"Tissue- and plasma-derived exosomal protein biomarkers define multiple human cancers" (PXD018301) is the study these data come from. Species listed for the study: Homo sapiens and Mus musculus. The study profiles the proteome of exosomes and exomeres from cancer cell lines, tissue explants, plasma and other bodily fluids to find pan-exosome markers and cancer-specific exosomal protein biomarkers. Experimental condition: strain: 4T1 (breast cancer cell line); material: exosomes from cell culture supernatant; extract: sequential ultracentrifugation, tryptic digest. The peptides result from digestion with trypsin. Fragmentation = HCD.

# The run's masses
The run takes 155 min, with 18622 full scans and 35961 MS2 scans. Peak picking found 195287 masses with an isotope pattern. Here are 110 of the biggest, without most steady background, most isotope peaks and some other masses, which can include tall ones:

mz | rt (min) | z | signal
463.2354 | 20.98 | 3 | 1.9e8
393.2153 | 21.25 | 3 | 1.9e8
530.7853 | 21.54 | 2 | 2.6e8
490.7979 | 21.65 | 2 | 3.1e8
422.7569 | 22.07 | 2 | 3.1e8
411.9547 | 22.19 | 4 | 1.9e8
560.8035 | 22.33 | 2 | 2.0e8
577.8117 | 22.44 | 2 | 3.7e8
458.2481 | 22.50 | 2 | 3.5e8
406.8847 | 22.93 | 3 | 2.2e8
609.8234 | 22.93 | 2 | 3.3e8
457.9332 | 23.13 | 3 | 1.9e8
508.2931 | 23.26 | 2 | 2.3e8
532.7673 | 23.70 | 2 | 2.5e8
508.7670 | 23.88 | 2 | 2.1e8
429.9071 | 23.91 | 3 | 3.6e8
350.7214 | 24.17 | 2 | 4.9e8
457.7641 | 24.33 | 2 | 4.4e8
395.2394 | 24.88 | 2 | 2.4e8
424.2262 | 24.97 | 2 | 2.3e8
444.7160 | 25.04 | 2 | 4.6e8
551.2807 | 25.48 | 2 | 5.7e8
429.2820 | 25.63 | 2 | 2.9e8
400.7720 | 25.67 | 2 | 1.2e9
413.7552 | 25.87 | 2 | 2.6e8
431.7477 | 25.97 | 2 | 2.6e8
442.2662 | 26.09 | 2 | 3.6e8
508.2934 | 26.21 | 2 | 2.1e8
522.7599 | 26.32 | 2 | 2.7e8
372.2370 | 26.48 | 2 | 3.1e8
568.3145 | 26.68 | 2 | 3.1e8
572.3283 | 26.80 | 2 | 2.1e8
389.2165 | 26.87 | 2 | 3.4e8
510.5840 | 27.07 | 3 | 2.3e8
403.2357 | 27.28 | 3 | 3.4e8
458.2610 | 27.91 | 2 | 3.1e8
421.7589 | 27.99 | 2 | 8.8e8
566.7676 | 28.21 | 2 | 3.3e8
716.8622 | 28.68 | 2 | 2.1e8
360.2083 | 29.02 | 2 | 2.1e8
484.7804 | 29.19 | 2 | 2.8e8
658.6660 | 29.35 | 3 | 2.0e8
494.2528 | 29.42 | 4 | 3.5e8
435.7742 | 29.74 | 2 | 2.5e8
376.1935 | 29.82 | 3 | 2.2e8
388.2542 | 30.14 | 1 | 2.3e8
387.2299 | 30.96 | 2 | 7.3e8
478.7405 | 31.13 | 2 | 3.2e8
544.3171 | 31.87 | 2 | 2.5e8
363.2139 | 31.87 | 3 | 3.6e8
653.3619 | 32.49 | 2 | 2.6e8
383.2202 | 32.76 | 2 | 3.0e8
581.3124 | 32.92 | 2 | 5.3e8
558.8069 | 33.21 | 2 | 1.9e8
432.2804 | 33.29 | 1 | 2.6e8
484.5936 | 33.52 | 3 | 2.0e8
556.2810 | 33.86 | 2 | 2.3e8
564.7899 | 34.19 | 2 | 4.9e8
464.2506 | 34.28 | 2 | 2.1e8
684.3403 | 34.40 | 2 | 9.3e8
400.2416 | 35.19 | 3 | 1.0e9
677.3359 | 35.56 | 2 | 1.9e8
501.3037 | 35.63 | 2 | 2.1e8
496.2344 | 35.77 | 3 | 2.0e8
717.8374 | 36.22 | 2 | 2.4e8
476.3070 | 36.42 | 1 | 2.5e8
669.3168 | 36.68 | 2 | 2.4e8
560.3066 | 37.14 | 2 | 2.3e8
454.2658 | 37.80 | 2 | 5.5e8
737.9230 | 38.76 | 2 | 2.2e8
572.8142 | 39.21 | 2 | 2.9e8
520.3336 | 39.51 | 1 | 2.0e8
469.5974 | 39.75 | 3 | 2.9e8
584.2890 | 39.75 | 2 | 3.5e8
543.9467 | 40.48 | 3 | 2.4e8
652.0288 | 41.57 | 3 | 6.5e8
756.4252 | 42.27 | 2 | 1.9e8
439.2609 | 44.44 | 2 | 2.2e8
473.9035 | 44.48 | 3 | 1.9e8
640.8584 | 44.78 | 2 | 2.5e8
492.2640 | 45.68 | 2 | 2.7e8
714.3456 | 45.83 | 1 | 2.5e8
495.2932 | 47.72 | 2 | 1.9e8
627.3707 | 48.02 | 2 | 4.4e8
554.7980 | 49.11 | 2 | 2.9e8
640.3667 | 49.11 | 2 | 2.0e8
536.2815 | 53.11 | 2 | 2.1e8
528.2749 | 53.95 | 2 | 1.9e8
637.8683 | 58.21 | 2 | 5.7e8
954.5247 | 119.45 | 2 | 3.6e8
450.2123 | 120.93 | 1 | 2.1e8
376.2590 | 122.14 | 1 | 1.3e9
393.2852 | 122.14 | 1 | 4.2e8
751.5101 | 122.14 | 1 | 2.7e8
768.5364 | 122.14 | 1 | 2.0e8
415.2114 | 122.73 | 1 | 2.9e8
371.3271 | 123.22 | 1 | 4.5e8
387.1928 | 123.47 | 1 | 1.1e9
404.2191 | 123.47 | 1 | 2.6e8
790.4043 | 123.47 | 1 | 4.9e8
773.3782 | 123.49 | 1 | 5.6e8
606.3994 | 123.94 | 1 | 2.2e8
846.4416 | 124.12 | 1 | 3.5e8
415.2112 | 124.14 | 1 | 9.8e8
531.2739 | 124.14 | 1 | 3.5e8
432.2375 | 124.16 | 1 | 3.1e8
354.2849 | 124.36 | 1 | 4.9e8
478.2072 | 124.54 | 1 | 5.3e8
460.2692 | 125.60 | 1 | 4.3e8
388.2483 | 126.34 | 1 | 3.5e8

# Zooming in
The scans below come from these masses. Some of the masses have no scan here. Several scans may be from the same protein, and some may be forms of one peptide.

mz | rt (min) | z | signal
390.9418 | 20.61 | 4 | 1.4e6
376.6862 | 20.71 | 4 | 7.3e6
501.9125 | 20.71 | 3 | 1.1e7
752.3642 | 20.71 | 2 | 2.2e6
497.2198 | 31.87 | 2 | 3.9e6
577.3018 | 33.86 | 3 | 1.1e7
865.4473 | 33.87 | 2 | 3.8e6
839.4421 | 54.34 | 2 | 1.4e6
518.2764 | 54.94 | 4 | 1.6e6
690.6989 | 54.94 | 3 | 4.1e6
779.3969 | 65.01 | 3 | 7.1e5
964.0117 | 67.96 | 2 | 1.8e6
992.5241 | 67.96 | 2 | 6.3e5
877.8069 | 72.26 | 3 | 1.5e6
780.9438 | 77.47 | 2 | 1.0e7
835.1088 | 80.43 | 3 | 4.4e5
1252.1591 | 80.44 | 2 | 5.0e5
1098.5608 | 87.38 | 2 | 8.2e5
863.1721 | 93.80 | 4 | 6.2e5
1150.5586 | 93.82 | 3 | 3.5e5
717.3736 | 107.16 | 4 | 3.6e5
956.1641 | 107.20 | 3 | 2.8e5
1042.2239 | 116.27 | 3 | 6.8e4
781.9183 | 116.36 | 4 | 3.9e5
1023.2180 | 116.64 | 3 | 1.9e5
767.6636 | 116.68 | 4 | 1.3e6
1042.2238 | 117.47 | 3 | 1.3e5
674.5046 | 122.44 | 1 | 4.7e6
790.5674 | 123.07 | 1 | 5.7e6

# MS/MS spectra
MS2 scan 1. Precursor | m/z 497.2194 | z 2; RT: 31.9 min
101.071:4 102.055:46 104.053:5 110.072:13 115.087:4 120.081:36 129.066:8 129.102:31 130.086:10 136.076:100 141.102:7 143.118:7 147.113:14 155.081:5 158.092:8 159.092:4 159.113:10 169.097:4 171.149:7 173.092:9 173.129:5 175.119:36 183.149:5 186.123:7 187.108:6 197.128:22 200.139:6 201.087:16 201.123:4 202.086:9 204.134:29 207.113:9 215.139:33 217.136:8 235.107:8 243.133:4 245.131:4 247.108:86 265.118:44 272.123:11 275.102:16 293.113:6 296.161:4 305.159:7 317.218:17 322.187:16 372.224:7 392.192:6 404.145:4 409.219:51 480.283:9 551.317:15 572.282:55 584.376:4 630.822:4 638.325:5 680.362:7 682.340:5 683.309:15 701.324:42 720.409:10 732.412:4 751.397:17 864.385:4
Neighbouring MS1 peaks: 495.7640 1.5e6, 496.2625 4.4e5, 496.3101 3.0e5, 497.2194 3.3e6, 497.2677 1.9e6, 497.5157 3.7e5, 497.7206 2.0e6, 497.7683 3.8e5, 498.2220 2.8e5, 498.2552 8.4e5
Rank 1: EYEYSFR
Est. probability: 0.99
Protein: Multivesicular body subunit 12B (Mvb12b, Q6KAU4)
Labelled peaks:
mz,ion
102.055,a1
120.081,immonium F
136.076,immonium Y
158.092,y1-NH3
175.119,y1
207.113,internal SF-CO
235.107,internal SF
265.118,a2
275.102,b2-H2O
293.113,b2
305.159,y2-NH3
322.187,y2
392.192,y3-NH3
404.145,b3-H2O
409.219,y3
572.282,y4
683.309,y5-H2O
701.324,y5
864.385,y6
Likely also present: EIAEAYLGK (2+), giving y1 147.113, y2 204.134, b2 243.133, y3 317.218, y4 480.283, y5 551.317, y6 680.362, y7 751.397

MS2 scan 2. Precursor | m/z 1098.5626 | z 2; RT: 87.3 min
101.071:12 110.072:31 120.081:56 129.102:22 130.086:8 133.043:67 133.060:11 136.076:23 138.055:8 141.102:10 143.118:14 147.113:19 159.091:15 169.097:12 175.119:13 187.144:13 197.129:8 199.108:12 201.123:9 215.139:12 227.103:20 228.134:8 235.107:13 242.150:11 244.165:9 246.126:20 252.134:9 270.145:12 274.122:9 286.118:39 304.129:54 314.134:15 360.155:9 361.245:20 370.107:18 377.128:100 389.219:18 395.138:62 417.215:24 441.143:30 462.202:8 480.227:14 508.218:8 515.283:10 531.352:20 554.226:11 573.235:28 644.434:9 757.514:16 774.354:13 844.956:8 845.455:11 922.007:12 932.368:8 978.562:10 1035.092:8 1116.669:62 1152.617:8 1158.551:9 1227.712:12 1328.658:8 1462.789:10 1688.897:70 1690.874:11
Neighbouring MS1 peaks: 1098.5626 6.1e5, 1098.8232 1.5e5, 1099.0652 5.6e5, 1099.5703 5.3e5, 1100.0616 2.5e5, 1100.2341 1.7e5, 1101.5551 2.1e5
Rank 1: FSC[Carbamidomethyl]IPESMQPFDLLGITIK
Est. probability: 0.99
Protein: Multivesicular body subunit 12B (Mvb12b, Q6KAU4)
Labelled peaks:
mz,ion
101.071,immonium Q
120.081,immonium F
129.102,y1-H2O
130.086,y1-NH3
133.043,immonium C(cam)
147.113,y1
235.107,b2
314.134,internal PES
360.155,internal PFD
361.245,y3
377.128,b3-H2O
395.138,b3
480.227,a4
508.218,b4
531.352,y5
573.235,internal PESMQ
644.434,y6
757.514,y7
844.956,y15²⁺
845.455,y15²⁺ 13C
1116.669,y10
1227.712,y11-NH3
1462.789,y13
1688.897,y15

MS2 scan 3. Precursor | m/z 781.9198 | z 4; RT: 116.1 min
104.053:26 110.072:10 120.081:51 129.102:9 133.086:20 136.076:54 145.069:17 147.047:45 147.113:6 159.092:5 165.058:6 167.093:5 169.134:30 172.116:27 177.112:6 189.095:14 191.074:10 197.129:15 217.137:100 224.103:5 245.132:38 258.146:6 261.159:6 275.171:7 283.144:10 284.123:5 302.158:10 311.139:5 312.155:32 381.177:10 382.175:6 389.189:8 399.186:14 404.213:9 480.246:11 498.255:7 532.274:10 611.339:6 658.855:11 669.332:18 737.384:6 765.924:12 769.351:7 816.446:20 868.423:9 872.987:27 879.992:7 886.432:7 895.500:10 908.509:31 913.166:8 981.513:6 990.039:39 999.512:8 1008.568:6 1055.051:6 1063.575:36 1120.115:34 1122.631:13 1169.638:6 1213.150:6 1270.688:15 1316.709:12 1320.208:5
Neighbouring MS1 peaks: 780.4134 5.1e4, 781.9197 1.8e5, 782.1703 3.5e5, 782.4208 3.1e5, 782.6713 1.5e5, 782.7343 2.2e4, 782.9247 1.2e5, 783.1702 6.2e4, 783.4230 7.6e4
Rank 1: MLGSPVDSVLFYAITTLH[Carbamidomethyl]NLLLHQEGAK
Est. probability: 0.90
Protein: Catenin beta-1 (Ctnnb1, Q02248)
Labelled peaks:
mz,ion
104.053,immonium M
110.072,immonium H
120.081,immonium F
129.102,y1-H2O
136.076,immonium Y
147.113,y1
169.134,internal PV-CO
197.129,internal PV
217.137,a2
245.132,b2
258.146,y3-NH3
261.159,internal LF
275.171,y3
283.144,internal FY-CO
302.158,b3
311.139,internal FY
312.155,internal PVD
382.175,internal FYA
389.189,b4
399.186,internal SPVD
404.213,y4
498.255,internal PVDSV
532.274,y5
611.339,internal PVDSVL
658.855,y11²⁺
669.332,y6
765.924,y13²⁺
769.351,b8-H2O
816.446,y14²⁺
868.423,b9-H2O
872.987,y15²⁺
886.432,b9
895.500,y8
908.509,y16²⁺
981.513,b10-H2O
990.039,y17²⁺
999.512,b10
1055.051,y18-NH3²⁺
1063.575,y18²⁺
1120.115,y19²⁺
1122.631,y10
1169.638,y20²⁺
1270.688,y22²⁺
1316.709,y11
1320.208,y23²⁺

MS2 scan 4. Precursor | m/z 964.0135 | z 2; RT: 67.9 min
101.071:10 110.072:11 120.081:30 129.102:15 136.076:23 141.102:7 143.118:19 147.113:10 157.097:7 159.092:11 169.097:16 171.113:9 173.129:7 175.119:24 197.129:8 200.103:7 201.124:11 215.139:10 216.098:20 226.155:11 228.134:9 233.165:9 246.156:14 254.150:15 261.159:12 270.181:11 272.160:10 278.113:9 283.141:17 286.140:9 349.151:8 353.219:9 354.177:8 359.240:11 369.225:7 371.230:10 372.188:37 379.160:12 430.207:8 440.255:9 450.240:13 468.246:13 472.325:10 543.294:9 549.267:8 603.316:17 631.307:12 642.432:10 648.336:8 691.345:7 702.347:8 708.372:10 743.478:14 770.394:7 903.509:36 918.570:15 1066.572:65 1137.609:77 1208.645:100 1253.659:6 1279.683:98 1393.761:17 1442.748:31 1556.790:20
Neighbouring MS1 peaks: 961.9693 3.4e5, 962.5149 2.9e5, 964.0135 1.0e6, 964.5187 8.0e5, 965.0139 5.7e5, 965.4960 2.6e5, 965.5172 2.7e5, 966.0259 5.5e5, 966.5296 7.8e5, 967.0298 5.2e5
Rank 1: VGLTNYAAAYC[Carbamidomethyl]TGLLLAR
Est. probability: 0.99
Protein: Large ribosomal subunit protein uL18 (Rpl5, P47962)
Labelled peaks:
mz,ion
129.102,a2
136.076,immonium Y
143.118,internal GL-CO
157.097,b2
171.113,internal GL
175.119,y1
197.129,internal LT-H2O
215.139,internal LT
216.098,internal TN
246.156,y2
254.150,internal GLT-H2O
270.181,b3
272.160,internal GLT
278.113,internal NY
349.151,internal NYA
353.219,b4-H2O
359.240,y3
371.230,b4
379.160,internal TNY
468.246,b5-NH3
472.325,y4
631.307,b6-NH3
642.432,y6
648.336,b6
702.347,b7-NH3
743.478,y7
903.509,y8
1066.572,y9
1137.609,y10
1208.645,y11
1279.683,y12
1442.748,y13
1556.790,y14

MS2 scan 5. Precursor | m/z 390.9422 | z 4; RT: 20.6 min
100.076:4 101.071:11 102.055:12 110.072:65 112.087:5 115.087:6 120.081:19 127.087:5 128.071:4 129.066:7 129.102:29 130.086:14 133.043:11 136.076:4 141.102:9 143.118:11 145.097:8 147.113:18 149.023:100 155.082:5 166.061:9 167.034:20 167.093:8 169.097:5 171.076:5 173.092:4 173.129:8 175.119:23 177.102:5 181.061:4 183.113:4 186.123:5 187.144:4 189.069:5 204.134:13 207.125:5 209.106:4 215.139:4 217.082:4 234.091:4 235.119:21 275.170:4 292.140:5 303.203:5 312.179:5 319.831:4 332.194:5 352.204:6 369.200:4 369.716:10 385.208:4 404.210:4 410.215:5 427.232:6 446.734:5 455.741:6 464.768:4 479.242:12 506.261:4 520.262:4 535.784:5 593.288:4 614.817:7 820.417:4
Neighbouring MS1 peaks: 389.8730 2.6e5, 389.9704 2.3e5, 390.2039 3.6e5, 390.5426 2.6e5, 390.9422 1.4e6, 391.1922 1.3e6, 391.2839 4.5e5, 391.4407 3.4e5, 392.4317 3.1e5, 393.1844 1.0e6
Rank 1: C[Carbamidomethyl]TAGTLHNLSHH[Carbamidomethyl]R
Est. probability: 0.40
Alternatives: C[Carbamidomethyl]TAGTLHNLSH[Carbamidomethyl]HR (prob. 0.35)
Protein: Catenin beta-1 (Ctnnb1, Q02248), if the peptide is right
Labelled peaks, taking the likeliest candidate:
mz,ion
110.072,immonium H
112.087,immonium R-NH3
133.043,a1
175.119,y1
234.091,a2
319.831,y7³⁺
369.200,y2
410.215,y10³⁺
479.242,y7²⁺
506.261,y3
535.784,y8²⁺
593.288,y4
614.817,y10²⁺
820.417,y6

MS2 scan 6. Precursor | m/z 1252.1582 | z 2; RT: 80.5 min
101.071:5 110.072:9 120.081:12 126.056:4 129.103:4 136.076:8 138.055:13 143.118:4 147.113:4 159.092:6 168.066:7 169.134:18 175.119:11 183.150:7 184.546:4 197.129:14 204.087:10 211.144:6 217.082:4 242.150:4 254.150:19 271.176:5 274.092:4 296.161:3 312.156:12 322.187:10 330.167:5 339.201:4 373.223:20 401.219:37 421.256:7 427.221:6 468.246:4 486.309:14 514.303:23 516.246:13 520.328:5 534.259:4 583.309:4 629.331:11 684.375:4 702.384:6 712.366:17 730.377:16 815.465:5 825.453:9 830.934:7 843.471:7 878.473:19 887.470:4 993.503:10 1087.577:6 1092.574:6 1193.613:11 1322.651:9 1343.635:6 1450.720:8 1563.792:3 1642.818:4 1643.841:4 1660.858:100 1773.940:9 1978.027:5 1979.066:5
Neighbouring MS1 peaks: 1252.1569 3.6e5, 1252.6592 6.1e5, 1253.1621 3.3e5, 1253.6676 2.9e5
Rank 1: DTLPVGFIPIQETVDTQEVVFR
Est. probability: 0.99
Protein: Multivesicular body subunit 12B (Mvb12b, Q6KAU4)
Labelled peaks:
mz,ion
101.071,immonium Q
120.081,immonium F
169.134,internal PV-CO
175.119,y1
183.150,internal LP-CO
197.129,internal PV
211.144,internal LP
217.082,b2
242.150,internal IQ
254.150,internal PVG
312.156,b3-H2O
322.187,y2
330.167,b3
339.201,internal PIQ
401.219,internal PVGF
421.256,y3
427.221,b4
468.246,internal PIQE
514.303,internal PVGFI
520.328,y4
583.309,b6
702.384,a7
712.366,b7-H2O
730.377,b7
815.465,a8
825.453,b8-H2O
830.934,y14²⁺
843.471,b8
878.473,y7
887.470,y15²⁺
993.503,y8
1087.577,y19²⁺
1092.574,y9
1193.613,y10
1322.651,y11
1450.720,y12
1563.792,y13
1643.841,y14-NH3
1660.858,y14
1773.940,y15
1978.027,y17

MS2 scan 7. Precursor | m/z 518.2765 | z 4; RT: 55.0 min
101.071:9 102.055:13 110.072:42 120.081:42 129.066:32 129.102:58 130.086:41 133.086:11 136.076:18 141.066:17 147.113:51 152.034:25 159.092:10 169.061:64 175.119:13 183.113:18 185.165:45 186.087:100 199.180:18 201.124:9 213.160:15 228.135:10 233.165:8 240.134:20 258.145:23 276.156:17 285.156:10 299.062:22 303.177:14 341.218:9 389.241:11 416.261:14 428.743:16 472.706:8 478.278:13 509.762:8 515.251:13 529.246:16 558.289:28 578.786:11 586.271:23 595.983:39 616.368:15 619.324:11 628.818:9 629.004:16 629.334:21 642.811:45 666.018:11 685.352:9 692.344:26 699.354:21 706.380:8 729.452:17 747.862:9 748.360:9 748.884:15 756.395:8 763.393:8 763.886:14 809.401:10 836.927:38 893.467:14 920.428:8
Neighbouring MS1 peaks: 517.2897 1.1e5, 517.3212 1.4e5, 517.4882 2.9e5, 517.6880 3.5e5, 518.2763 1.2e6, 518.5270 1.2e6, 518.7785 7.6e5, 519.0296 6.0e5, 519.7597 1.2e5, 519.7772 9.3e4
Rank 1: GQVLFDRVC[Carbamidomethyl]EHLNLLEK
Est. probability: 0.99
Protein: Band 4.1-like protein 2 (Epb41l2, O70318)
Labelled peaks:
mz,ion
101.071,immonium Q
102.055,immonium E
110.072,immonium H
120.081,immonium F
129.102,y1-H2O
130.086,y1-NH3
147.113,y1
169.061,b2-NH3
185.165,internal VL-CO
186.087,b2
213.160,internal VL
228.135,internal QV
258.145,y2-H2O
276.156,y2
285.156,b3
341.218,internal QVL
389.241,y3
478.278,internal HLNL
558.289,y13³⁺
595.983,y14³⁺
616.368,y5
629.004,y15³⁺
629.334,y15³⁺ 13C
729.452,y6
763.393,y12²⁺
836.927,y13²⁺
893.467,y14²⁺

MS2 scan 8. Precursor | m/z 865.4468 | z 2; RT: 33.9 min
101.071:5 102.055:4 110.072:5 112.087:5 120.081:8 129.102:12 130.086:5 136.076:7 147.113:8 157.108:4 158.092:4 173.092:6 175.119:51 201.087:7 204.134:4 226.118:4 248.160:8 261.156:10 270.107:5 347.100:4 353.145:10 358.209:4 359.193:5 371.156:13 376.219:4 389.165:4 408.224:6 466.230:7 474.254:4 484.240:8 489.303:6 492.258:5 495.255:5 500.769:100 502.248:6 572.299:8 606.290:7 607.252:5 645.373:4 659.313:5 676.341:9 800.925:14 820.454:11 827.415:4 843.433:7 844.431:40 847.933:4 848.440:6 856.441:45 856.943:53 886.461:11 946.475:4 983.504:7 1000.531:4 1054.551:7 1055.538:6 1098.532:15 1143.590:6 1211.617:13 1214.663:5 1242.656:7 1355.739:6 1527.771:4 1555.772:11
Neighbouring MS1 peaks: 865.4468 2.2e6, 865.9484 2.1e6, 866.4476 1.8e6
Rank 1: EASTLIDRPAPQFER
Est. probability: 0.99
Protein: Band 4.1-like protein 2 (Epb41l2, O70318)
Labelled peaks:
mz,ion
101.071,immonium Q
102.055,a1
112.087,immonium R-NH3
120.081,immonium F
157.108,y1-H2O
158.092,y1-NH3
173.092,a2
175.119,y1
201.087,b2
226.118,internal PQ
270.107,b3-H2O
371.156,b4-H2O
389.165,b4
474.254,a5
484.240,b5-H2O
492.258,b9²⁺
500.769,y8²⁺
502.248,b5
659.313,y5-NH3
676.341,y5
800.925,y14²⁺
844.431,y7
856.441,prec-H2O²⁺
856.943,prec-H2O²⁺ 13C
886.461,b8
1000.531,y8
1054.551,b10
1098.532,y9-NH3
1211.617,y10-NH3
1527.771,a14
1555.772,b14

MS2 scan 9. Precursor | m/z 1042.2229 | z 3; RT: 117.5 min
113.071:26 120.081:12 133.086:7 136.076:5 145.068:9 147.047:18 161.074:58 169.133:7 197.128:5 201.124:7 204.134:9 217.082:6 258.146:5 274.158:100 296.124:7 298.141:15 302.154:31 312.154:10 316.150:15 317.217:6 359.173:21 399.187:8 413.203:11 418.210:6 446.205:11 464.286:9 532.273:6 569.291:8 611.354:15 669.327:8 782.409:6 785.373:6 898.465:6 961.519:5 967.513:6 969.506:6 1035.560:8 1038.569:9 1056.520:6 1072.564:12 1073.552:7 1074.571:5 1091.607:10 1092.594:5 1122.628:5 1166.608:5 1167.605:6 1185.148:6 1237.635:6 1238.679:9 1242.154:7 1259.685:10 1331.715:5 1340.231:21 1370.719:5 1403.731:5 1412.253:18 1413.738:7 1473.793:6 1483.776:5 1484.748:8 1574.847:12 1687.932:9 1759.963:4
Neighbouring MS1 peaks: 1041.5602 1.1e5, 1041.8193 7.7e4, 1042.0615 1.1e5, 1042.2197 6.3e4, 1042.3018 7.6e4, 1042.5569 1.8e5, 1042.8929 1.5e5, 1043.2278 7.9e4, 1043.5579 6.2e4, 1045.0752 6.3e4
Same neutral mass as scan 3, at another charge. A modification may sit on another residue here, which would move the fragments between the two sites. The peaks in common include that scan's y5, y6 and y10.
Rank 1: [Carbamidomethyl]-MLGSPVDSVLFYAITTLHNLLLHQEGAK
Est. probability: 0.60
Alternatives: M[Carbamidomethyl]LGSPVDSVLFYAITTLHNLLLHQEGAK (prob. 0.10)
Protein: Catenin beta-1 (Ctnnb1, Q02248), if the peptide is right
Labelled peaks, taking the likeliest candidate:
mz,ion
120.081,immonium F
136.076,immonium Y
161.074,a1
169.133,internal PV-CO
197.128,internal PV
201.124,y2-NH3
258.146,y3-NH3
274.158,a2
302.154,b2
312.154,internal PVD
359.173,b3
399.187,internal SPVD
418.210,a4
446.205,b4
532.273,y5
669.327,y6
782.409,y7
961.519,y17²⁺
1056.520,b10
1091.607,y19²⁺
1122.628,y10
1242.154,y22²⁺
1259.685,y11
1331.715,y24-NH3²⁺
1340.231,y24²⁺
1403.731,y26-NH3²⁺
1412.253,y26²⁺
1473.793,y13
1574.847,y14
1687.932,y15

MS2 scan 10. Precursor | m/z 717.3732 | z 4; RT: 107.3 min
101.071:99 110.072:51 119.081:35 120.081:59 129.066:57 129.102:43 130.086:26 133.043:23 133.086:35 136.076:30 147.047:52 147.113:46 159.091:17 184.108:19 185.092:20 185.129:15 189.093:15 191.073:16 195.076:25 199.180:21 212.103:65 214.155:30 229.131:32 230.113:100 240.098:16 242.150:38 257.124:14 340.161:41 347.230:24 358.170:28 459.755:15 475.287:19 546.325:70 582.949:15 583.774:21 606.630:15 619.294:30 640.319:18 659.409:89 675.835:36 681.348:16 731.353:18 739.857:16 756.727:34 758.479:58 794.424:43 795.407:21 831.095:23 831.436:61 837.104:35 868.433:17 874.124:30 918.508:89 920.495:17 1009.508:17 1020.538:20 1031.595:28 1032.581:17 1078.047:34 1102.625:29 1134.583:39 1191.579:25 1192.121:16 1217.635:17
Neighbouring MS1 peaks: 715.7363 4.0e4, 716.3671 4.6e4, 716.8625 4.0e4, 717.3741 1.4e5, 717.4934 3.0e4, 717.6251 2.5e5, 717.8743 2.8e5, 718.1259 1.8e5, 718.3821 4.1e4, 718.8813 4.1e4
Rank 1: GATQQILDEAERSLHDALC[Carbamidomethyl]VLAQTVK
Est. probability: 0.99
Protein: T-complex protein 1 subunit beta (Cct2, P80314)
Labelled peaks:
mz,ion
101.071,a2
110.072,immonium H
129.066,b2
129.102,y1-H2O
130.086,y1-NH3
133.043,immonium C(cam)
147.113,y1
185.129,internal AL
212.103,b3-H2O
214.155,internal QI-CO
229.131,internal QQ-CO
230.113,b3
242.150,internal QI
257.124,internal QQ
340.161,b4-H2O
347.230,y3
358.170,b4
459.755,y8²⁺
475.287,y4
546.325,y5
659.409,y6
756.727,y20³⁺
758.479,y7
794.424,y21³⁺
837.104,y22³⁺
918.508,y8
920.495,y16²⁺
1009.508,b10-H2O
1020.538,y18²⁺
1031.595,y9
1078.047,y19²⁺
1102.625,y10
1134.583,y20²⁺

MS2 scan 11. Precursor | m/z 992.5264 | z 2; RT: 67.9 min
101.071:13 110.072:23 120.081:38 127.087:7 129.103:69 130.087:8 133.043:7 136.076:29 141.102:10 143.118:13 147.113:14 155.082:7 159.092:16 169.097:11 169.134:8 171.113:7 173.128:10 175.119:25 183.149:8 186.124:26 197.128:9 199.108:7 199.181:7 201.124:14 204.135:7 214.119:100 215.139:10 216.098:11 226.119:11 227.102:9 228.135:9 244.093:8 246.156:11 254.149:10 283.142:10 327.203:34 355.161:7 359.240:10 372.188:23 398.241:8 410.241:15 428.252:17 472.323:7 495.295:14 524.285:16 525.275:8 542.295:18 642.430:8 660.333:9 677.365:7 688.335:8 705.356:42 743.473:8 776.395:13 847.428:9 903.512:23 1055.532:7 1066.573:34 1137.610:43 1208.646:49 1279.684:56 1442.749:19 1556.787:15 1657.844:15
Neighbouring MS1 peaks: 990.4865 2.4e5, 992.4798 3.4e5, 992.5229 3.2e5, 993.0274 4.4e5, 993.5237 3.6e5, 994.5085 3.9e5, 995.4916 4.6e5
Rank 1: [Carbamidomethyl]-VGLTNYAAAYC[Carbamidomethyl]TGLLLAR
Est. probability: 0.40
Protein: Large ribosomal subunit protein uL18 (Rpl5, P47962), if the peptide is right
Labelled peaks:
mz,ion
129.103,a1
133.043,immonium C(cam)
136.076,immonium Y
143.118,internal GL-CO
171.113,internal GL
175.119,y1
186.124,a2
197.128,internal LT-H2O
214.119,b2
215.139,internal LT
216.098,internal TN
246.156,y2
327.203,b3
359.240,y3
410.241,b4-H2O
428.252,b4
472.323,y4
524.285,b5-H2O
542.295,b5
642.430,y6
677.365,a6
688.335,b6-NH3
705.356,b6
743.473,y7
776.395,b7
847.428,b8
903.512,y8
1066.573,y9
1137.610,y10
1208.646,y11
1279.684,y12
1442.749,y13
1556.787,y14
1657.844,y15

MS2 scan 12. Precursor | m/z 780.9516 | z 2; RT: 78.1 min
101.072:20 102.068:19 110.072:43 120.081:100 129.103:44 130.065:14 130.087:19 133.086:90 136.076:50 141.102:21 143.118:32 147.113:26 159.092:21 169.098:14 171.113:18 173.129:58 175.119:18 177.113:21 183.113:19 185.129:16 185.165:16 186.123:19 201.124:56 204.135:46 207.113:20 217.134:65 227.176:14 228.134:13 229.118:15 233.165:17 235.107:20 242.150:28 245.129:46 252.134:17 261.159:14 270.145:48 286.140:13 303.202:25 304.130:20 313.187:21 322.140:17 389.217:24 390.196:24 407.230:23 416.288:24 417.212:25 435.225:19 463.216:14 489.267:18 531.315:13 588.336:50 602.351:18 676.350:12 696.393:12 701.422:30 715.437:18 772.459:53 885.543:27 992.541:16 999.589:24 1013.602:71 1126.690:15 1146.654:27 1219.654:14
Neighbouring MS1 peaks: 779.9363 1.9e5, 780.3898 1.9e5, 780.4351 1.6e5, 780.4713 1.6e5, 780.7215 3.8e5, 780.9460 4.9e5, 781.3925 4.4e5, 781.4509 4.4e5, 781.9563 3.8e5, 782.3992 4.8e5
Rank 1: no peptide assigned

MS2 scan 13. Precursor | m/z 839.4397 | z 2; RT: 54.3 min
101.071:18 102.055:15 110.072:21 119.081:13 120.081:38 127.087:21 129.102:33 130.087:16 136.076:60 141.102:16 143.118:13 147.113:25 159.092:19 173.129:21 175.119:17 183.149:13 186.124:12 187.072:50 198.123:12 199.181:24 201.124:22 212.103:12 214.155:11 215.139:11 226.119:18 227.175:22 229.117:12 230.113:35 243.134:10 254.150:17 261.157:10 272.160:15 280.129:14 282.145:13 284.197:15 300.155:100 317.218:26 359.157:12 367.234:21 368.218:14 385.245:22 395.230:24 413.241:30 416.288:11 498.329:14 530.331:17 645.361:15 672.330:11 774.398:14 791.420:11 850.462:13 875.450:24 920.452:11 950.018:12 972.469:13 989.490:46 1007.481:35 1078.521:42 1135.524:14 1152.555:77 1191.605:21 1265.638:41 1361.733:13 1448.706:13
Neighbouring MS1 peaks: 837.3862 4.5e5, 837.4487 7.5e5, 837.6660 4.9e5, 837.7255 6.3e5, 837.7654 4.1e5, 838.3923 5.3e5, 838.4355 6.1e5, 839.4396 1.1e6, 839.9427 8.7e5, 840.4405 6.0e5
Rank 1: EGLLLYNTEN[Deamidated]NVGLK
Est. probability: 0.95
Protein: Tetraspanin-9 (Tspan9, Q8BJU2)
Labelled peaks:
mz,ion
102.055,a1
129.102,y1-H2O
130.087,y1-NH3
136.076,immonium Y
147.113,y1
187.072,b2
199.181,internal LL-CO
227.175,internal LL
272.160,a3
282.145,b3-H2O
284.197,internal GLL
300.155,b3
317.218,y3
385.245,a4
395.230,b4-H2O
413.241,b4
416.288,y4
530.331,y5
645.361,y6
774.398,y7
875.450,y8
972.469,y9-NH3
989.490,y9
1135.524,y10-NH3
1152.555,y10
1265.638,y11

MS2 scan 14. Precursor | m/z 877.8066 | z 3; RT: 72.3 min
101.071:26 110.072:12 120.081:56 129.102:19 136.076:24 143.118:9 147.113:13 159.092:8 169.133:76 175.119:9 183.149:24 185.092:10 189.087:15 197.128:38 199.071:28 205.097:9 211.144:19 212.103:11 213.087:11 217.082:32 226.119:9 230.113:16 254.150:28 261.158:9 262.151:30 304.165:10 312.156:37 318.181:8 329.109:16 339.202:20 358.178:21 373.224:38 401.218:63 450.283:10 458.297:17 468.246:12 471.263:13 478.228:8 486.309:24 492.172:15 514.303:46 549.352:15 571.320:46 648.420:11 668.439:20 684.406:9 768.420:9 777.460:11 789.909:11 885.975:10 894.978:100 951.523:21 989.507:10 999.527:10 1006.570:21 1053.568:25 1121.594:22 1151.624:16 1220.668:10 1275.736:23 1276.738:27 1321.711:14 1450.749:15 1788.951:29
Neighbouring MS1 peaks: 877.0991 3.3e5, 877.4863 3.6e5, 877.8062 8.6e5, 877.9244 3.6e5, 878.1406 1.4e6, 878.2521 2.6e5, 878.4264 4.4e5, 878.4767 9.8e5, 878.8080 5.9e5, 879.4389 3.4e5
Compared with scan 6, this peptide measures about 128.10 Da heavier. Recurring here: scan 6's b2. Shifted by that mass: that scan's y2 to 450.283 (y3 here), y3 to 549.352 (y4 here), y4 to 648.420 (y5 here), y7 to 1006.570 (y8 here), y8 to 1121.594 (y9 here).
Rank 1: DTLPVGFIPIQETVDTQEVVFRK
Est. probability: 0.99
Protein: Multivesicular body subunit 12B (Mvb12b, Q6KAU4)
Labelled peaks:
mz,ion
101.071,immonium Q
120.081,immonium F
129.102,y1-H2O
147.113,y1
189.087,a2
199.071,b2-H2O
217.082,b2
254.150,internal PVG
304.165,internal VGF
312.156,b3-H2O
318.181,internal GFI
339.202,internal PIQ
401.218,internal PVGF
450.283,y3
468.246,internal PIQE
514.303,internal PVGFI
549.352,y4
648.420,y5
777.460,y6
789.909,y13²⁺
885.975,y15-H2O²⁺
894.978,y15²⁺
951.523,y16²⁺
1006.570,y8
1053.568,y18²⁺
1121.594,y9
1151.624,y20²⁺
1220.668,y10
1321.711,y11
1450.749,y12
1788.951,y15

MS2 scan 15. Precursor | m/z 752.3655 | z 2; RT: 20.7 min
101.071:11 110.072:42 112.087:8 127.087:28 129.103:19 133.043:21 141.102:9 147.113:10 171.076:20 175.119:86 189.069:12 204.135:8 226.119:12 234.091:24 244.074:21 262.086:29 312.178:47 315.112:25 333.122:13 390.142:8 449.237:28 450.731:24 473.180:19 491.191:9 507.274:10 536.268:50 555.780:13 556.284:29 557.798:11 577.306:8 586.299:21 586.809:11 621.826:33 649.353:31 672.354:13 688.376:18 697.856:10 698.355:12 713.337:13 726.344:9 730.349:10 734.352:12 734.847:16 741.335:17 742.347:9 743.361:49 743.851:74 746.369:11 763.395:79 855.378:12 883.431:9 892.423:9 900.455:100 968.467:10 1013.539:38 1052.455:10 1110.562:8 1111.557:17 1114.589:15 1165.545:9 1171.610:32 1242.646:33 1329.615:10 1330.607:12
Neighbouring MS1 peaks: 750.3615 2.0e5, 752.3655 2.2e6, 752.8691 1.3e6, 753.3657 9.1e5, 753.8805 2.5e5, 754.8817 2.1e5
Rank 1: C[Carbamidomethyl]TAGTLHNLSHHR
Est. probability: 0.99
Protein: Catenin beta-1 (Ctnnb1, Q02248)
Labelled peaks:
mz,ion
110.072,immonium H
112.087,immonium R-NH3
133.043,a1
175.119,y1
234.091,a2
244.074,b2-H2O
262.086,b2
312.178,y2
315.112,b3-H2O
333.122,b3
390.142,b4
449.237,y3
450.731,y7²⁺
473.180,b5-H2O
491.191,b5
507.274,y8²⁺
536.268,y4
557.798,y9²⁺
577.306,y10-H2O²⁺
621.826,y11²⁺
649.353,y5
672.354,y12²⁺
713.337,a7
741.335,b7
743.361,prec-H2O²⁺
743.851,prec-NH3²⁺
746.369,y6-NH3
763.395,y6
855.378,b8
883.431,y7-NH3
900.455,y7
968.467,b9
1013.539,y8
1114.589,y9
1171.610,y10
1242.646,y11
1329.615,b12
1330.607,b12 13C

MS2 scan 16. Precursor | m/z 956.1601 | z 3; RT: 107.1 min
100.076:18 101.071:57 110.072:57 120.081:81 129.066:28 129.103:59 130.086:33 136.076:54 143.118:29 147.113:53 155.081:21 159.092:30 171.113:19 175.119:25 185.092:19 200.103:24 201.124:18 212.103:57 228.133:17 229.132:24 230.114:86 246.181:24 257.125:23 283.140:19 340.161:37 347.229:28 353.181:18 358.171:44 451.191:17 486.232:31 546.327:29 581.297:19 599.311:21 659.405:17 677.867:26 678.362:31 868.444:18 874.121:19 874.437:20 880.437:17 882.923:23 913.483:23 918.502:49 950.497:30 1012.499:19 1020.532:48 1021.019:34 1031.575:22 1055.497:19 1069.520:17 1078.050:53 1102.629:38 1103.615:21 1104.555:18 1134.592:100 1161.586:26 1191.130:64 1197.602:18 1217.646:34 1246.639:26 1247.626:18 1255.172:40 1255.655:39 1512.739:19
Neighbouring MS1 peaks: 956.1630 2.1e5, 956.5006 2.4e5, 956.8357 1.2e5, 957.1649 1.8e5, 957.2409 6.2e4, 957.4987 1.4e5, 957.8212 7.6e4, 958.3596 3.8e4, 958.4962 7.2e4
The same neutral mass as scan 10, at another charge and at about the same time. Shared peaks include that scan's y5, y6, y8, y9, y10, y18²⁺, y19²⁺ and y20²⁺.
Rank 1: GATQQILDEAERSLHDALC[Carbamidomethyl]VLAQTVK
Est. probability: 0.99
Protein: T-complex protein 1 subunit beta (Cct2, P80314)
Labelled peaks:
mz,ion
101.071,a2
110.072,immonium H
129.066,b2
129.103,y1-H2O
130.086,y1-NH3
147.113,y1
200.103,internal AQ
201.124,internal SL
212.103,b3-H2O
229.132,internal QQ-CO
230.114,b3
246.181,y2
257.125,internal QQ
340.161,b4-H2O
347.229,y3
358.171,b4
486.232,b5
546.327,y5
581.297,b6-H2O
599.311,b6
659.405,y6
677.867,y12²⁺
882.923,b16²⁺
913.483,y24³⁺
918.502,y8
950.497,prec-NH3³⁺
1020.532,y18²⁺
1031.575,y9
1069.520,y19-NH3²⁺
1078.050,y19²⁺
1102.629,y10
1104.555,b20²⁺
1134.592,y20²⁺
1191.130,y21²⁺
1217.646,y11
1246.639,y22-NH3²⁺
1255.172,y22²⁺
1512.739,b14

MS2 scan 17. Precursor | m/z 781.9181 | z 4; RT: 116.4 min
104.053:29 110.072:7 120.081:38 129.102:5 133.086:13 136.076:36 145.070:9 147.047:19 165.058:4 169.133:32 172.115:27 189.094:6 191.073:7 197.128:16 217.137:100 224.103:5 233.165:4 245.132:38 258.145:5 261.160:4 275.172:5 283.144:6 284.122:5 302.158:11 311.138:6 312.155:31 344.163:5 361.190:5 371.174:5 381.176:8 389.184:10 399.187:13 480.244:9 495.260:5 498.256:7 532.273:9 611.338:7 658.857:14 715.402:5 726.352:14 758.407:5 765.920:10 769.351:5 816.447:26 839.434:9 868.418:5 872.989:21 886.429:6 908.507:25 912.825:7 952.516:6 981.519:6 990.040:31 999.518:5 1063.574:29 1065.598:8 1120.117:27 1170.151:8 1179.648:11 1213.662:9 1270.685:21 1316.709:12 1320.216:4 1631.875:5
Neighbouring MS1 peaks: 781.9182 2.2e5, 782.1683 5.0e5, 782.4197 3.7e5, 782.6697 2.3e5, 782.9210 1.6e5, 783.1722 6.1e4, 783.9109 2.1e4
Same precursor as scan 3 and at about the same time. A modification may sit on another residue here, which would move the fragments between the two sites. The peaks in common include scan 3's y14²⁺, y15²⁺, y16²⁺, y17²⁺, y18²⁺, y19²⁺, y22²⁺ and y23²⁺.
Rank 1: MLGSPVDSVLFYAITTLHNLLLH[Carbamidomethyl]QEGAK
Est. probability: 0.90
Protein: Catenin beta-1 (Ctnnb1, Q02248)
Labelled peaks:
mz,ion
104.053,immonium M
110.072,immonium H
120.081,immonium F
129.102,y1-H2O
136.076,immonium Y
169.133,internal PV-CO
197.128,internal PV
217.137,a2
233.165,internal LF-CO
245.132,b2
258.145,y3-NH3
261.160,internal LF
275.172,y3
283.144,internal FY-CO
302.158,b3
311.138,internal FY
312.155,internal PVD
361.190,a4
371.174,b4-H2O
389.184,b4
399.187,internal SPVD
495.260,internal LFYA
498.256,internal PVDSV
532.273,y5
611.338,internal PVDSVL
658.857,y11²⁺
715.402,y12²⁺
726.352,y6
765.920,y13²⁺
769.351,b8-H2O
816.447,y14²⁺
839.434,y7
868.418,b9-H2O
872.989,y15²⁺
886.429,b9
908.507,y16²⁺
912.825,y24³⁺
952.516,y8
990.040,y17²⁺
999.518,b10
1063.574,y18²⁺
1065.598,y9
1120.117,y19²⁺
1179.648,y10
1270.685,y22²⁺
1316.709,y11
1320.216,y23²⁺
1631.875,y14

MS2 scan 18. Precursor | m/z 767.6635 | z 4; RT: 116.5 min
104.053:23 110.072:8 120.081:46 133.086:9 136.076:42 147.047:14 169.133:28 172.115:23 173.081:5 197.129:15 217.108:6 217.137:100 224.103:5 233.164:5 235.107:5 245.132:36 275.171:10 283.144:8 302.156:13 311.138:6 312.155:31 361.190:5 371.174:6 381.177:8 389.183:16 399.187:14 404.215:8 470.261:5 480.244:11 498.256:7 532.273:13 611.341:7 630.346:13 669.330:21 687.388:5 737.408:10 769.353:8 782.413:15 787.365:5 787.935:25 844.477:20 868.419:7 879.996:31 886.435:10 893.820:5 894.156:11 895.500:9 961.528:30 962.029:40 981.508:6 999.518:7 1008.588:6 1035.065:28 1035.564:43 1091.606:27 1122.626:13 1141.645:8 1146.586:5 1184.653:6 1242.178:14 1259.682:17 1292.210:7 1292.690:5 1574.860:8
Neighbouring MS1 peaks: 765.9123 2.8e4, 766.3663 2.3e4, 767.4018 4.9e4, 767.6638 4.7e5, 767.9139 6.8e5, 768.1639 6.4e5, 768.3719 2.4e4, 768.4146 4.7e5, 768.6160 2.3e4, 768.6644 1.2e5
Against scan 17, this peptide measures about 57.02 Da lighter. Recurring here: scan 17's b2, b3, b4, b9, b10, y3 and y5. Moved by the same mass: that scan's y6 to 669.330, y7 to 782.413, y8 to 895.500, y9 to 1008.588, y10 to 1122.626.
Rank 1: MLGSPVDSVLFYAITTLHNLLLHQEGAK
Est. probability: 0.99
Protein: Catenin beta-1 (Ctnnb1, Q02248)
Labelled peaks:
mz,ion
104.053,immonium M
110.072,immonium H
120.081,immonium F
136.076,immonium Y
169.133,internal PV-CO
197.129,internal PV
217.137,a2
235.107,internal YA
245.132,b2
275.171,y3
283.144,internal FY-CO
302.156,b3
311.138,internal FY
312.155,internal PVD
361.190,a4
371.174,b4-H2O
389.183,b4
399.187,internal SPVD
404.215,y4
498.256,internal PVDSV
532.273,y5
611.341,internal PVDSVL
630.346,y11²⁺
669.330,y6
737.408,y13²⁺
769.353,b8-H2O
782.413,y7
787.365,b8
787.935,y14²⁺
844.477,y15²⁺
868.419,b9-H2O
879.996,y16²⁺
886.435,b9
893.820,y24³⁺
894.156,y24³⁺ 13C
895.500,y8
961.528,y17²⁺
962.029,y17²⁺ 13C
981.508,b10-H2O
999.518,b10
1008.588,y9
1035.065,y18²⁺
1035.564,y18²⁺ 13C
1091.606,y19²⁺
1122.626,y10
1146.586,b11
1184.653,y21²⁺
1242.178,y22²⁺
1259.682,y11
1574.860,y14

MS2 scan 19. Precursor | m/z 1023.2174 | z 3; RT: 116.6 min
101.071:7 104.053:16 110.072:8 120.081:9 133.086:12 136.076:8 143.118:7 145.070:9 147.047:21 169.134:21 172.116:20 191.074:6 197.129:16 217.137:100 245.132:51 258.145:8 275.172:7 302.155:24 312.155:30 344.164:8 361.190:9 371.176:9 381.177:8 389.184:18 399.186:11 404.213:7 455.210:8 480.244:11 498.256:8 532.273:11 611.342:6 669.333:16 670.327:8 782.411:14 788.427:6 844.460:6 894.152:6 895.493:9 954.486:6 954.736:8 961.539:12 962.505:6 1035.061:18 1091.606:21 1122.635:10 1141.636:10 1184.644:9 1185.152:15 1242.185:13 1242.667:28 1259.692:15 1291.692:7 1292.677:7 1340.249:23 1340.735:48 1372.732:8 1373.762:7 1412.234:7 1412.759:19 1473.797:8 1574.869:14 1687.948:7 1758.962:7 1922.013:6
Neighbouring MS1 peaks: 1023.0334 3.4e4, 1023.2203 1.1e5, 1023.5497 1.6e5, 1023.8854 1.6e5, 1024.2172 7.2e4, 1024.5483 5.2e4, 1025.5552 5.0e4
The same neutral mass as scan 18, at another charge and at about the same time. Shared peaks include scan 18's y10, y11, y14, y17²⁺, y18²⁺, y19²⁺, y21²⁺ and y22²⁺.
Rank 1: MLGSPVDSVLFYAITTLHNLLLHQEGAK
Est. probability: 0.99
Protein: Catenin beta-1 (Ctnnb1, Q02248)
Labelled peaks:
mz,ion
101.071,immonium Q
104.053,immonium M
110.072,immonium H
120.081,immonium F
136.076,immonium Y
169.134,internal PV-CO
197.129,internal PV
217.137,a2
245.132,b2
258.145,y3-NH3
275.172,y3
302.155,b3
312.155,internal PVD
361.190,a4
371.176,b4-H2O
389.184,b4
399.186,internal SPVD
404.213,y4
498.256,internal PVDSV
532.273,y5
611.342,internal PVDSVL
669.333,y6
782.411,y7
895.493,y8
961.539,y17²⁺
1035.061,y18²⁺
1091.606,y19²⁺
1122.635,y10
1184.644,y21²⁺
1185.152,y21²⁺ 13C
1242.185,y22²⁺
1242.667,y11-NH3
1259.692,y11
1291.692,y23²⁺
1340.249,y24²⁺
1412.234,y26²⁺
1473.797,y13
1574.869,y14
1687.948,y15
1758.962,y16
1922.013,y17

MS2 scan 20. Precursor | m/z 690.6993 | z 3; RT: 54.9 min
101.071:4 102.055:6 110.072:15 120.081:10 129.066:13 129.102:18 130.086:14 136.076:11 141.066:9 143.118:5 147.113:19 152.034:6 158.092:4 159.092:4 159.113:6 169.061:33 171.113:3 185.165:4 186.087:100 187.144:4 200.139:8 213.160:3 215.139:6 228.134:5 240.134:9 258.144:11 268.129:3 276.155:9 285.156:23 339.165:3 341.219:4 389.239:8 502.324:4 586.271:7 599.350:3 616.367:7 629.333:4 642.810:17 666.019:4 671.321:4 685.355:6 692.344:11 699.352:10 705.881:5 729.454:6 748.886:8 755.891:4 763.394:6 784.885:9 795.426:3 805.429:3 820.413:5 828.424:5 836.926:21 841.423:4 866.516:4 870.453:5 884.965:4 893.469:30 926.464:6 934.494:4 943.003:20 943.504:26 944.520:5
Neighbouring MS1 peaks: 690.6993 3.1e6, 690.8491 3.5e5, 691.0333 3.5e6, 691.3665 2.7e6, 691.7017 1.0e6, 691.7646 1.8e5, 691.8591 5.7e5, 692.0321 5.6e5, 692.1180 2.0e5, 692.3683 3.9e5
The same neutral mass as scan 7, in a different charge state and at about the same time. The peaks in common include that scan's y1, y2, y3, y5, y6, y12²⁺, y13²⁺ and y14²⁺.
Rank 1: GQVLFDRVC[Carbamidomethyl]EHLNLLEK
Est. probability: 0.99
Protein: Band 4.1-like protein 2 (Epb41l2, O70318)
Labelled peaks:
mz,ion
101.071,immonium Q
102.055,immonium E
110.072,immonium H
120.081,immonium F
129.102,y1-H2O
130.086,y1-NH3
147.113,y1
158.092,a2
169.061,b2-NH3
185.165,internal VL-CO
186.087,b2
200.139,internal QV-CO
213.160,internal VL
228.134,internal QV
258.144,y2-H2O
268.129,b3-NH3
276.155,y2
285.156,b3
341.219,internal QVL
389.239,y3
502.324,y4
616.367,y5
671.321,b11²⁺
705.881,y11²⁺
729.454,y6
763.394,y12²⁺
784.885,b13²⁺
836.926,y13²⁺
841.423,b14²⁺
866.516,y7
884.965,y14-NH3²⁺
893.469,y14²⁺
934.494,y15-NH3²⁺
943.003,y15²⁺
943.504,y15²⁺ 13C

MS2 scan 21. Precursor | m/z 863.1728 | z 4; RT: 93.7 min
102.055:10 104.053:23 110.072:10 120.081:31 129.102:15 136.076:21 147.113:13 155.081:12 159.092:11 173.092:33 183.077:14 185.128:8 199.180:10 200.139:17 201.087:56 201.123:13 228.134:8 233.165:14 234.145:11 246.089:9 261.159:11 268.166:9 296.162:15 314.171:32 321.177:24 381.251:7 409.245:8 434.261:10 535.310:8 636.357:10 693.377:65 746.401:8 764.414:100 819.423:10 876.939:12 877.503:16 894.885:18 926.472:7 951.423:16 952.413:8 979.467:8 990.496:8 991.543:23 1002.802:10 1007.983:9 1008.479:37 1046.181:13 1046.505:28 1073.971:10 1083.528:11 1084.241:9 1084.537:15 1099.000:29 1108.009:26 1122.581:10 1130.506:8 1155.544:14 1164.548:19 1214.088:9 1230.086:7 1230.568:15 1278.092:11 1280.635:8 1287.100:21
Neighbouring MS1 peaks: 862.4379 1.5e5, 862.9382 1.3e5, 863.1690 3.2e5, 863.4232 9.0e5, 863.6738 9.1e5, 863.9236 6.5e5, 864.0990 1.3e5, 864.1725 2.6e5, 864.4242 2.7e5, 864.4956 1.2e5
Rank 1: EALLSSAVDHGSDEARFWQDLMNIAGTTLSSK
Est. probability: 0.99
Protein: T-complex protein 1 subunit beta (Cct2, P80314)
Labelled peaks:
mz,ion
102.055,a1
104.053,immonium M
110.072,immonium H
120.081,immonium F
129.102,y1-H2O
147.113,y1
159.092,immonium W
173.092,a2
183.077,b2-H2O
185.128,internal AL
200.139,internal NI-CO
201.087,b2
201.123,internal LS
228.134,internal NI
234.145,y2
246.089,internal MN
296.162,b3-H2O
314.171,b3
321.177,y3
409.245,b4-H2O
434.261,y4
535.310,y5
636.357,y6
693.377,y7
746.401,y8-H2O
764.414,y8
877.503,y9
979.467,y27³⁺
991.543,y10
1008.479,y28³⁺
1046.181,y29³⁺
1084.537,y19²⁺
1099.000,b20-H2O²⁺
1108.009,b20²⁺
1122.581,y11
1155.544,b21-H2O²⁺
1164.548,b21²⁺
1214.088,y22²⁺
1278.092,b23-H2O²⁺
1287.100,b23²⁺

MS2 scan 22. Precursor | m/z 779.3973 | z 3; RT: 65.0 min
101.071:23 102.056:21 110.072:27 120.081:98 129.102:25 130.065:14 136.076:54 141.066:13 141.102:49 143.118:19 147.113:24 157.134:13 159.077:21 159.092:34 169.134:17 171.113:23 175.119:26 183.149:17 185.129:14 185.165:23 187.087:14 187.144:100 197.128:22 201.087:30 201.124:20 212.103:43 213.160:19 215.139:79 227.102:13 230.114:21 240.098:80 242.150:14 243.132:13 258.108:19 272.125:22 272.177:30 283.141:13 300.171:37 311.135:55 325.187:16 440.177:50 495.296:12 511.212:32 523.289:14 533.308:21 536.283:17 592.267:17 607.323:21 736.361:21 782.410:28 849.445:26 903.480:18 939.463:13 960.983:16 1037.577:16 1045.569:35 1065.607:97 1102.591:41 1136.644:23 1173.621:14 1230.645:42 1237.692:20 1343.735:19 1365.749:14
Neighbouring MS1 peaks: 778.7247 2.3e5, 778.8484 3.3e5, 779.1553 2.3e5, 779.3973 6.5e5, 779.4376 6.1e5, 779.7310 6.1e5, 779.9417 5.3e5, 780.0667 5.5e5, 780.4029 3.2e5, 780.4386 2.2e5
Rank 1: E[Carbamidomethyl]AAEAIEAEGATAPLTELLHSR
Est. probability: 0.30
Protein: Catenin beta-1 (Ctnnb1, Q02248), if the peptide is right
Labelled peaks:
mz,ion
102.056,immonium E
110.072,immonium H
159.077,a1
175.119,y1
230.114,a2
240.098,b2-H2O
258.108,b2
272.125,internal AAE
311.135,b3-H2O
440.177,b4-H2O
511.212,b5-H2O
533.308,y9²⁺
1065.607,y9
1136.644,y10
1237.692,y11
1365.749,y13

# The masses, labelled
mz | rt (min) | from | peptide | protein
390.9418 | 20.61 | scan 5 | C[Carbamidomethyl]TAGTLHNLSHH[Carbamidomethyl]R (only a guess) | Ctnnb1, if the peptide is right
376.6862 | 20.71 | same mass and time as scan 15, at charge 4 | C[Carbamidomethyl]TAGTLHNLSHHR | Ctnnb1
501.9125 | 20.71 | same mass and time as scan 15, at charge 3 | C[Carbamidomethyl]TAGTLHNLSHHR | Ctnnb1
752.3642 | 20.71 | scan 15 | C[Carbamidomethyl]TAGTLHNLSHHR | Ctnnb1
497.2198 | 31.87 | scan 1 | EYEYSFR | Mvb12b
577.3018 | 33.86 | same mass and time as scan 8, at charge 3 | EASTLIDRPAPQFER | Epb41l2
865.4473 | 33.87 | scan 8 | EASTLIDRPAPQFER | Epb41l2
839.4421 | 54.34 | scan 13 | EGLLLYNTEN[Deamidated]NVGLK | Tspan9
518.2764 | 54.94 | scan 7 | GQVLFDRVC[Carbamidomethyl]EHLNLLEK | Epb41l2
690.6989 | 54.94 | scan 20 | GQVLFDRVC[Carbamidomethyl]EHLNLLEK | Epb41l2
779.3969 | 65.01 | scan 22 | E[Carbamidomethyl]AAEAIEAEGATAPLTELLHSR (only a guess) | Ctnnb1, if the peptide is right
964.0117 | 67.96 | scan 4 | VGLTNYAAAYC[Carbamidomethyl]TGLLLAR | Rpl5
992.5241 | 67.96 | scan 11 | [Carbamidomethyl]-VGLTNYAAAYC[Carbamidomethyl]TGLLLAR (only a guess) | Rpl5, if the peptide is right
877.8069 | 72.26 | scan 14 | DTLPVGFIPIQETVDTQEVVFRK | Mvb12b
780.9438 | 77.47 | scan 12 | unlabelled | -
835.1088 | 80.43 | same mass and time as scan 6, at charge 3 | DTLPVGFIPIQETVDTQEVVFR | Mvb12b
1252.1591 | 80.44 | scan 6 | DTLPVGFIPIQETVDTQEVVFR | Mvb12b
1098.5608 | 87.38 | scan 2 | FSC[Carbamidomethyl]IPESMQPFDLLGITIK | Mvb12b
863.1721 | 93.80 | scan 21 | EALLSSAVDHGSDEARFWQDLMNIAGTTLSSK | Cct2
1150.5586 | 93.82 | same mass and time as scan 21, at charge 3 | EALLSSAVDHGSDEARFWQDLMNIAGTTLSSK | Cct2
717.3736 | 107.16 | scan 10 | GATQQILDEAERSLHDALC[Carbamidomethyl]VLAQTVK | Cct2
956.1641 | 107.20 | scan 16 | GATQQILDEAERSLHDALC[Carbamidomethyl]VLAQTVK | Cct2
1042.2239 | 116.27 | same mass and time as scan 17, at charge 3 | MLGSPVDSVLFYAITTLHNLLLH[Carbamidomethyl]QEGAK | Ctnnb1
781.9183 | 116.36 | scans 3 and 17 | MLGSPVDSVLFYAITTLH[Carbamidomethyl]NLLLHQEGAK | Ctnnb1
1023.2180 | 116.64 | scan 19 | MLGSPVDSVLFYAITTLHNLLLHQEGAK | Ctnnb1
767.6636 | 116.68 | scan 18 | MLGSPVDSVLFYAITTLHNLLLHQEGAK | Ctnnb1
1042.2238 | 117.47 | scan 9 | [Carbamidomethyl]-MLGSPVDSVLFYAITTLHNLLLHQEGAK (uncertain) | Ctnnb1, if the peptide is right
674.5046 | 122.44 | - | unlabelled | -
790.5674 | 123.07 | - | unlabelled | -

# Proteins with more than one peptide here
- Scans 1, 2, 6 and 14: 4 peptides of Multivesicular body subunit 12B (Mvb12b, Q6KAU4). These scans cover residues 119-141, 263-281 and 289-295 of its 317 residues.
- Scans 3, 15, 17, 18 and 19: 2 peptides of Catenin beta-1 (Ctnnb1, Q02248). These scans cover residues 213-225 and 243-270 of its 781 residues. Scans 5, 9 and 22 may belong here too.
- Scans 7, 8 and 20: 2 peptides of Band 4.1-like protein 2 (Epb41l2, O70318). These scans cover residues 233-249 and 520-534 of its 988 residues.
- Scans 10, 16 and 21: 2 peptides of T-complex protein 1 subunit beta (Cct2, P80314). These scans cover residues 139-170 and 377-402 of its 535 residues.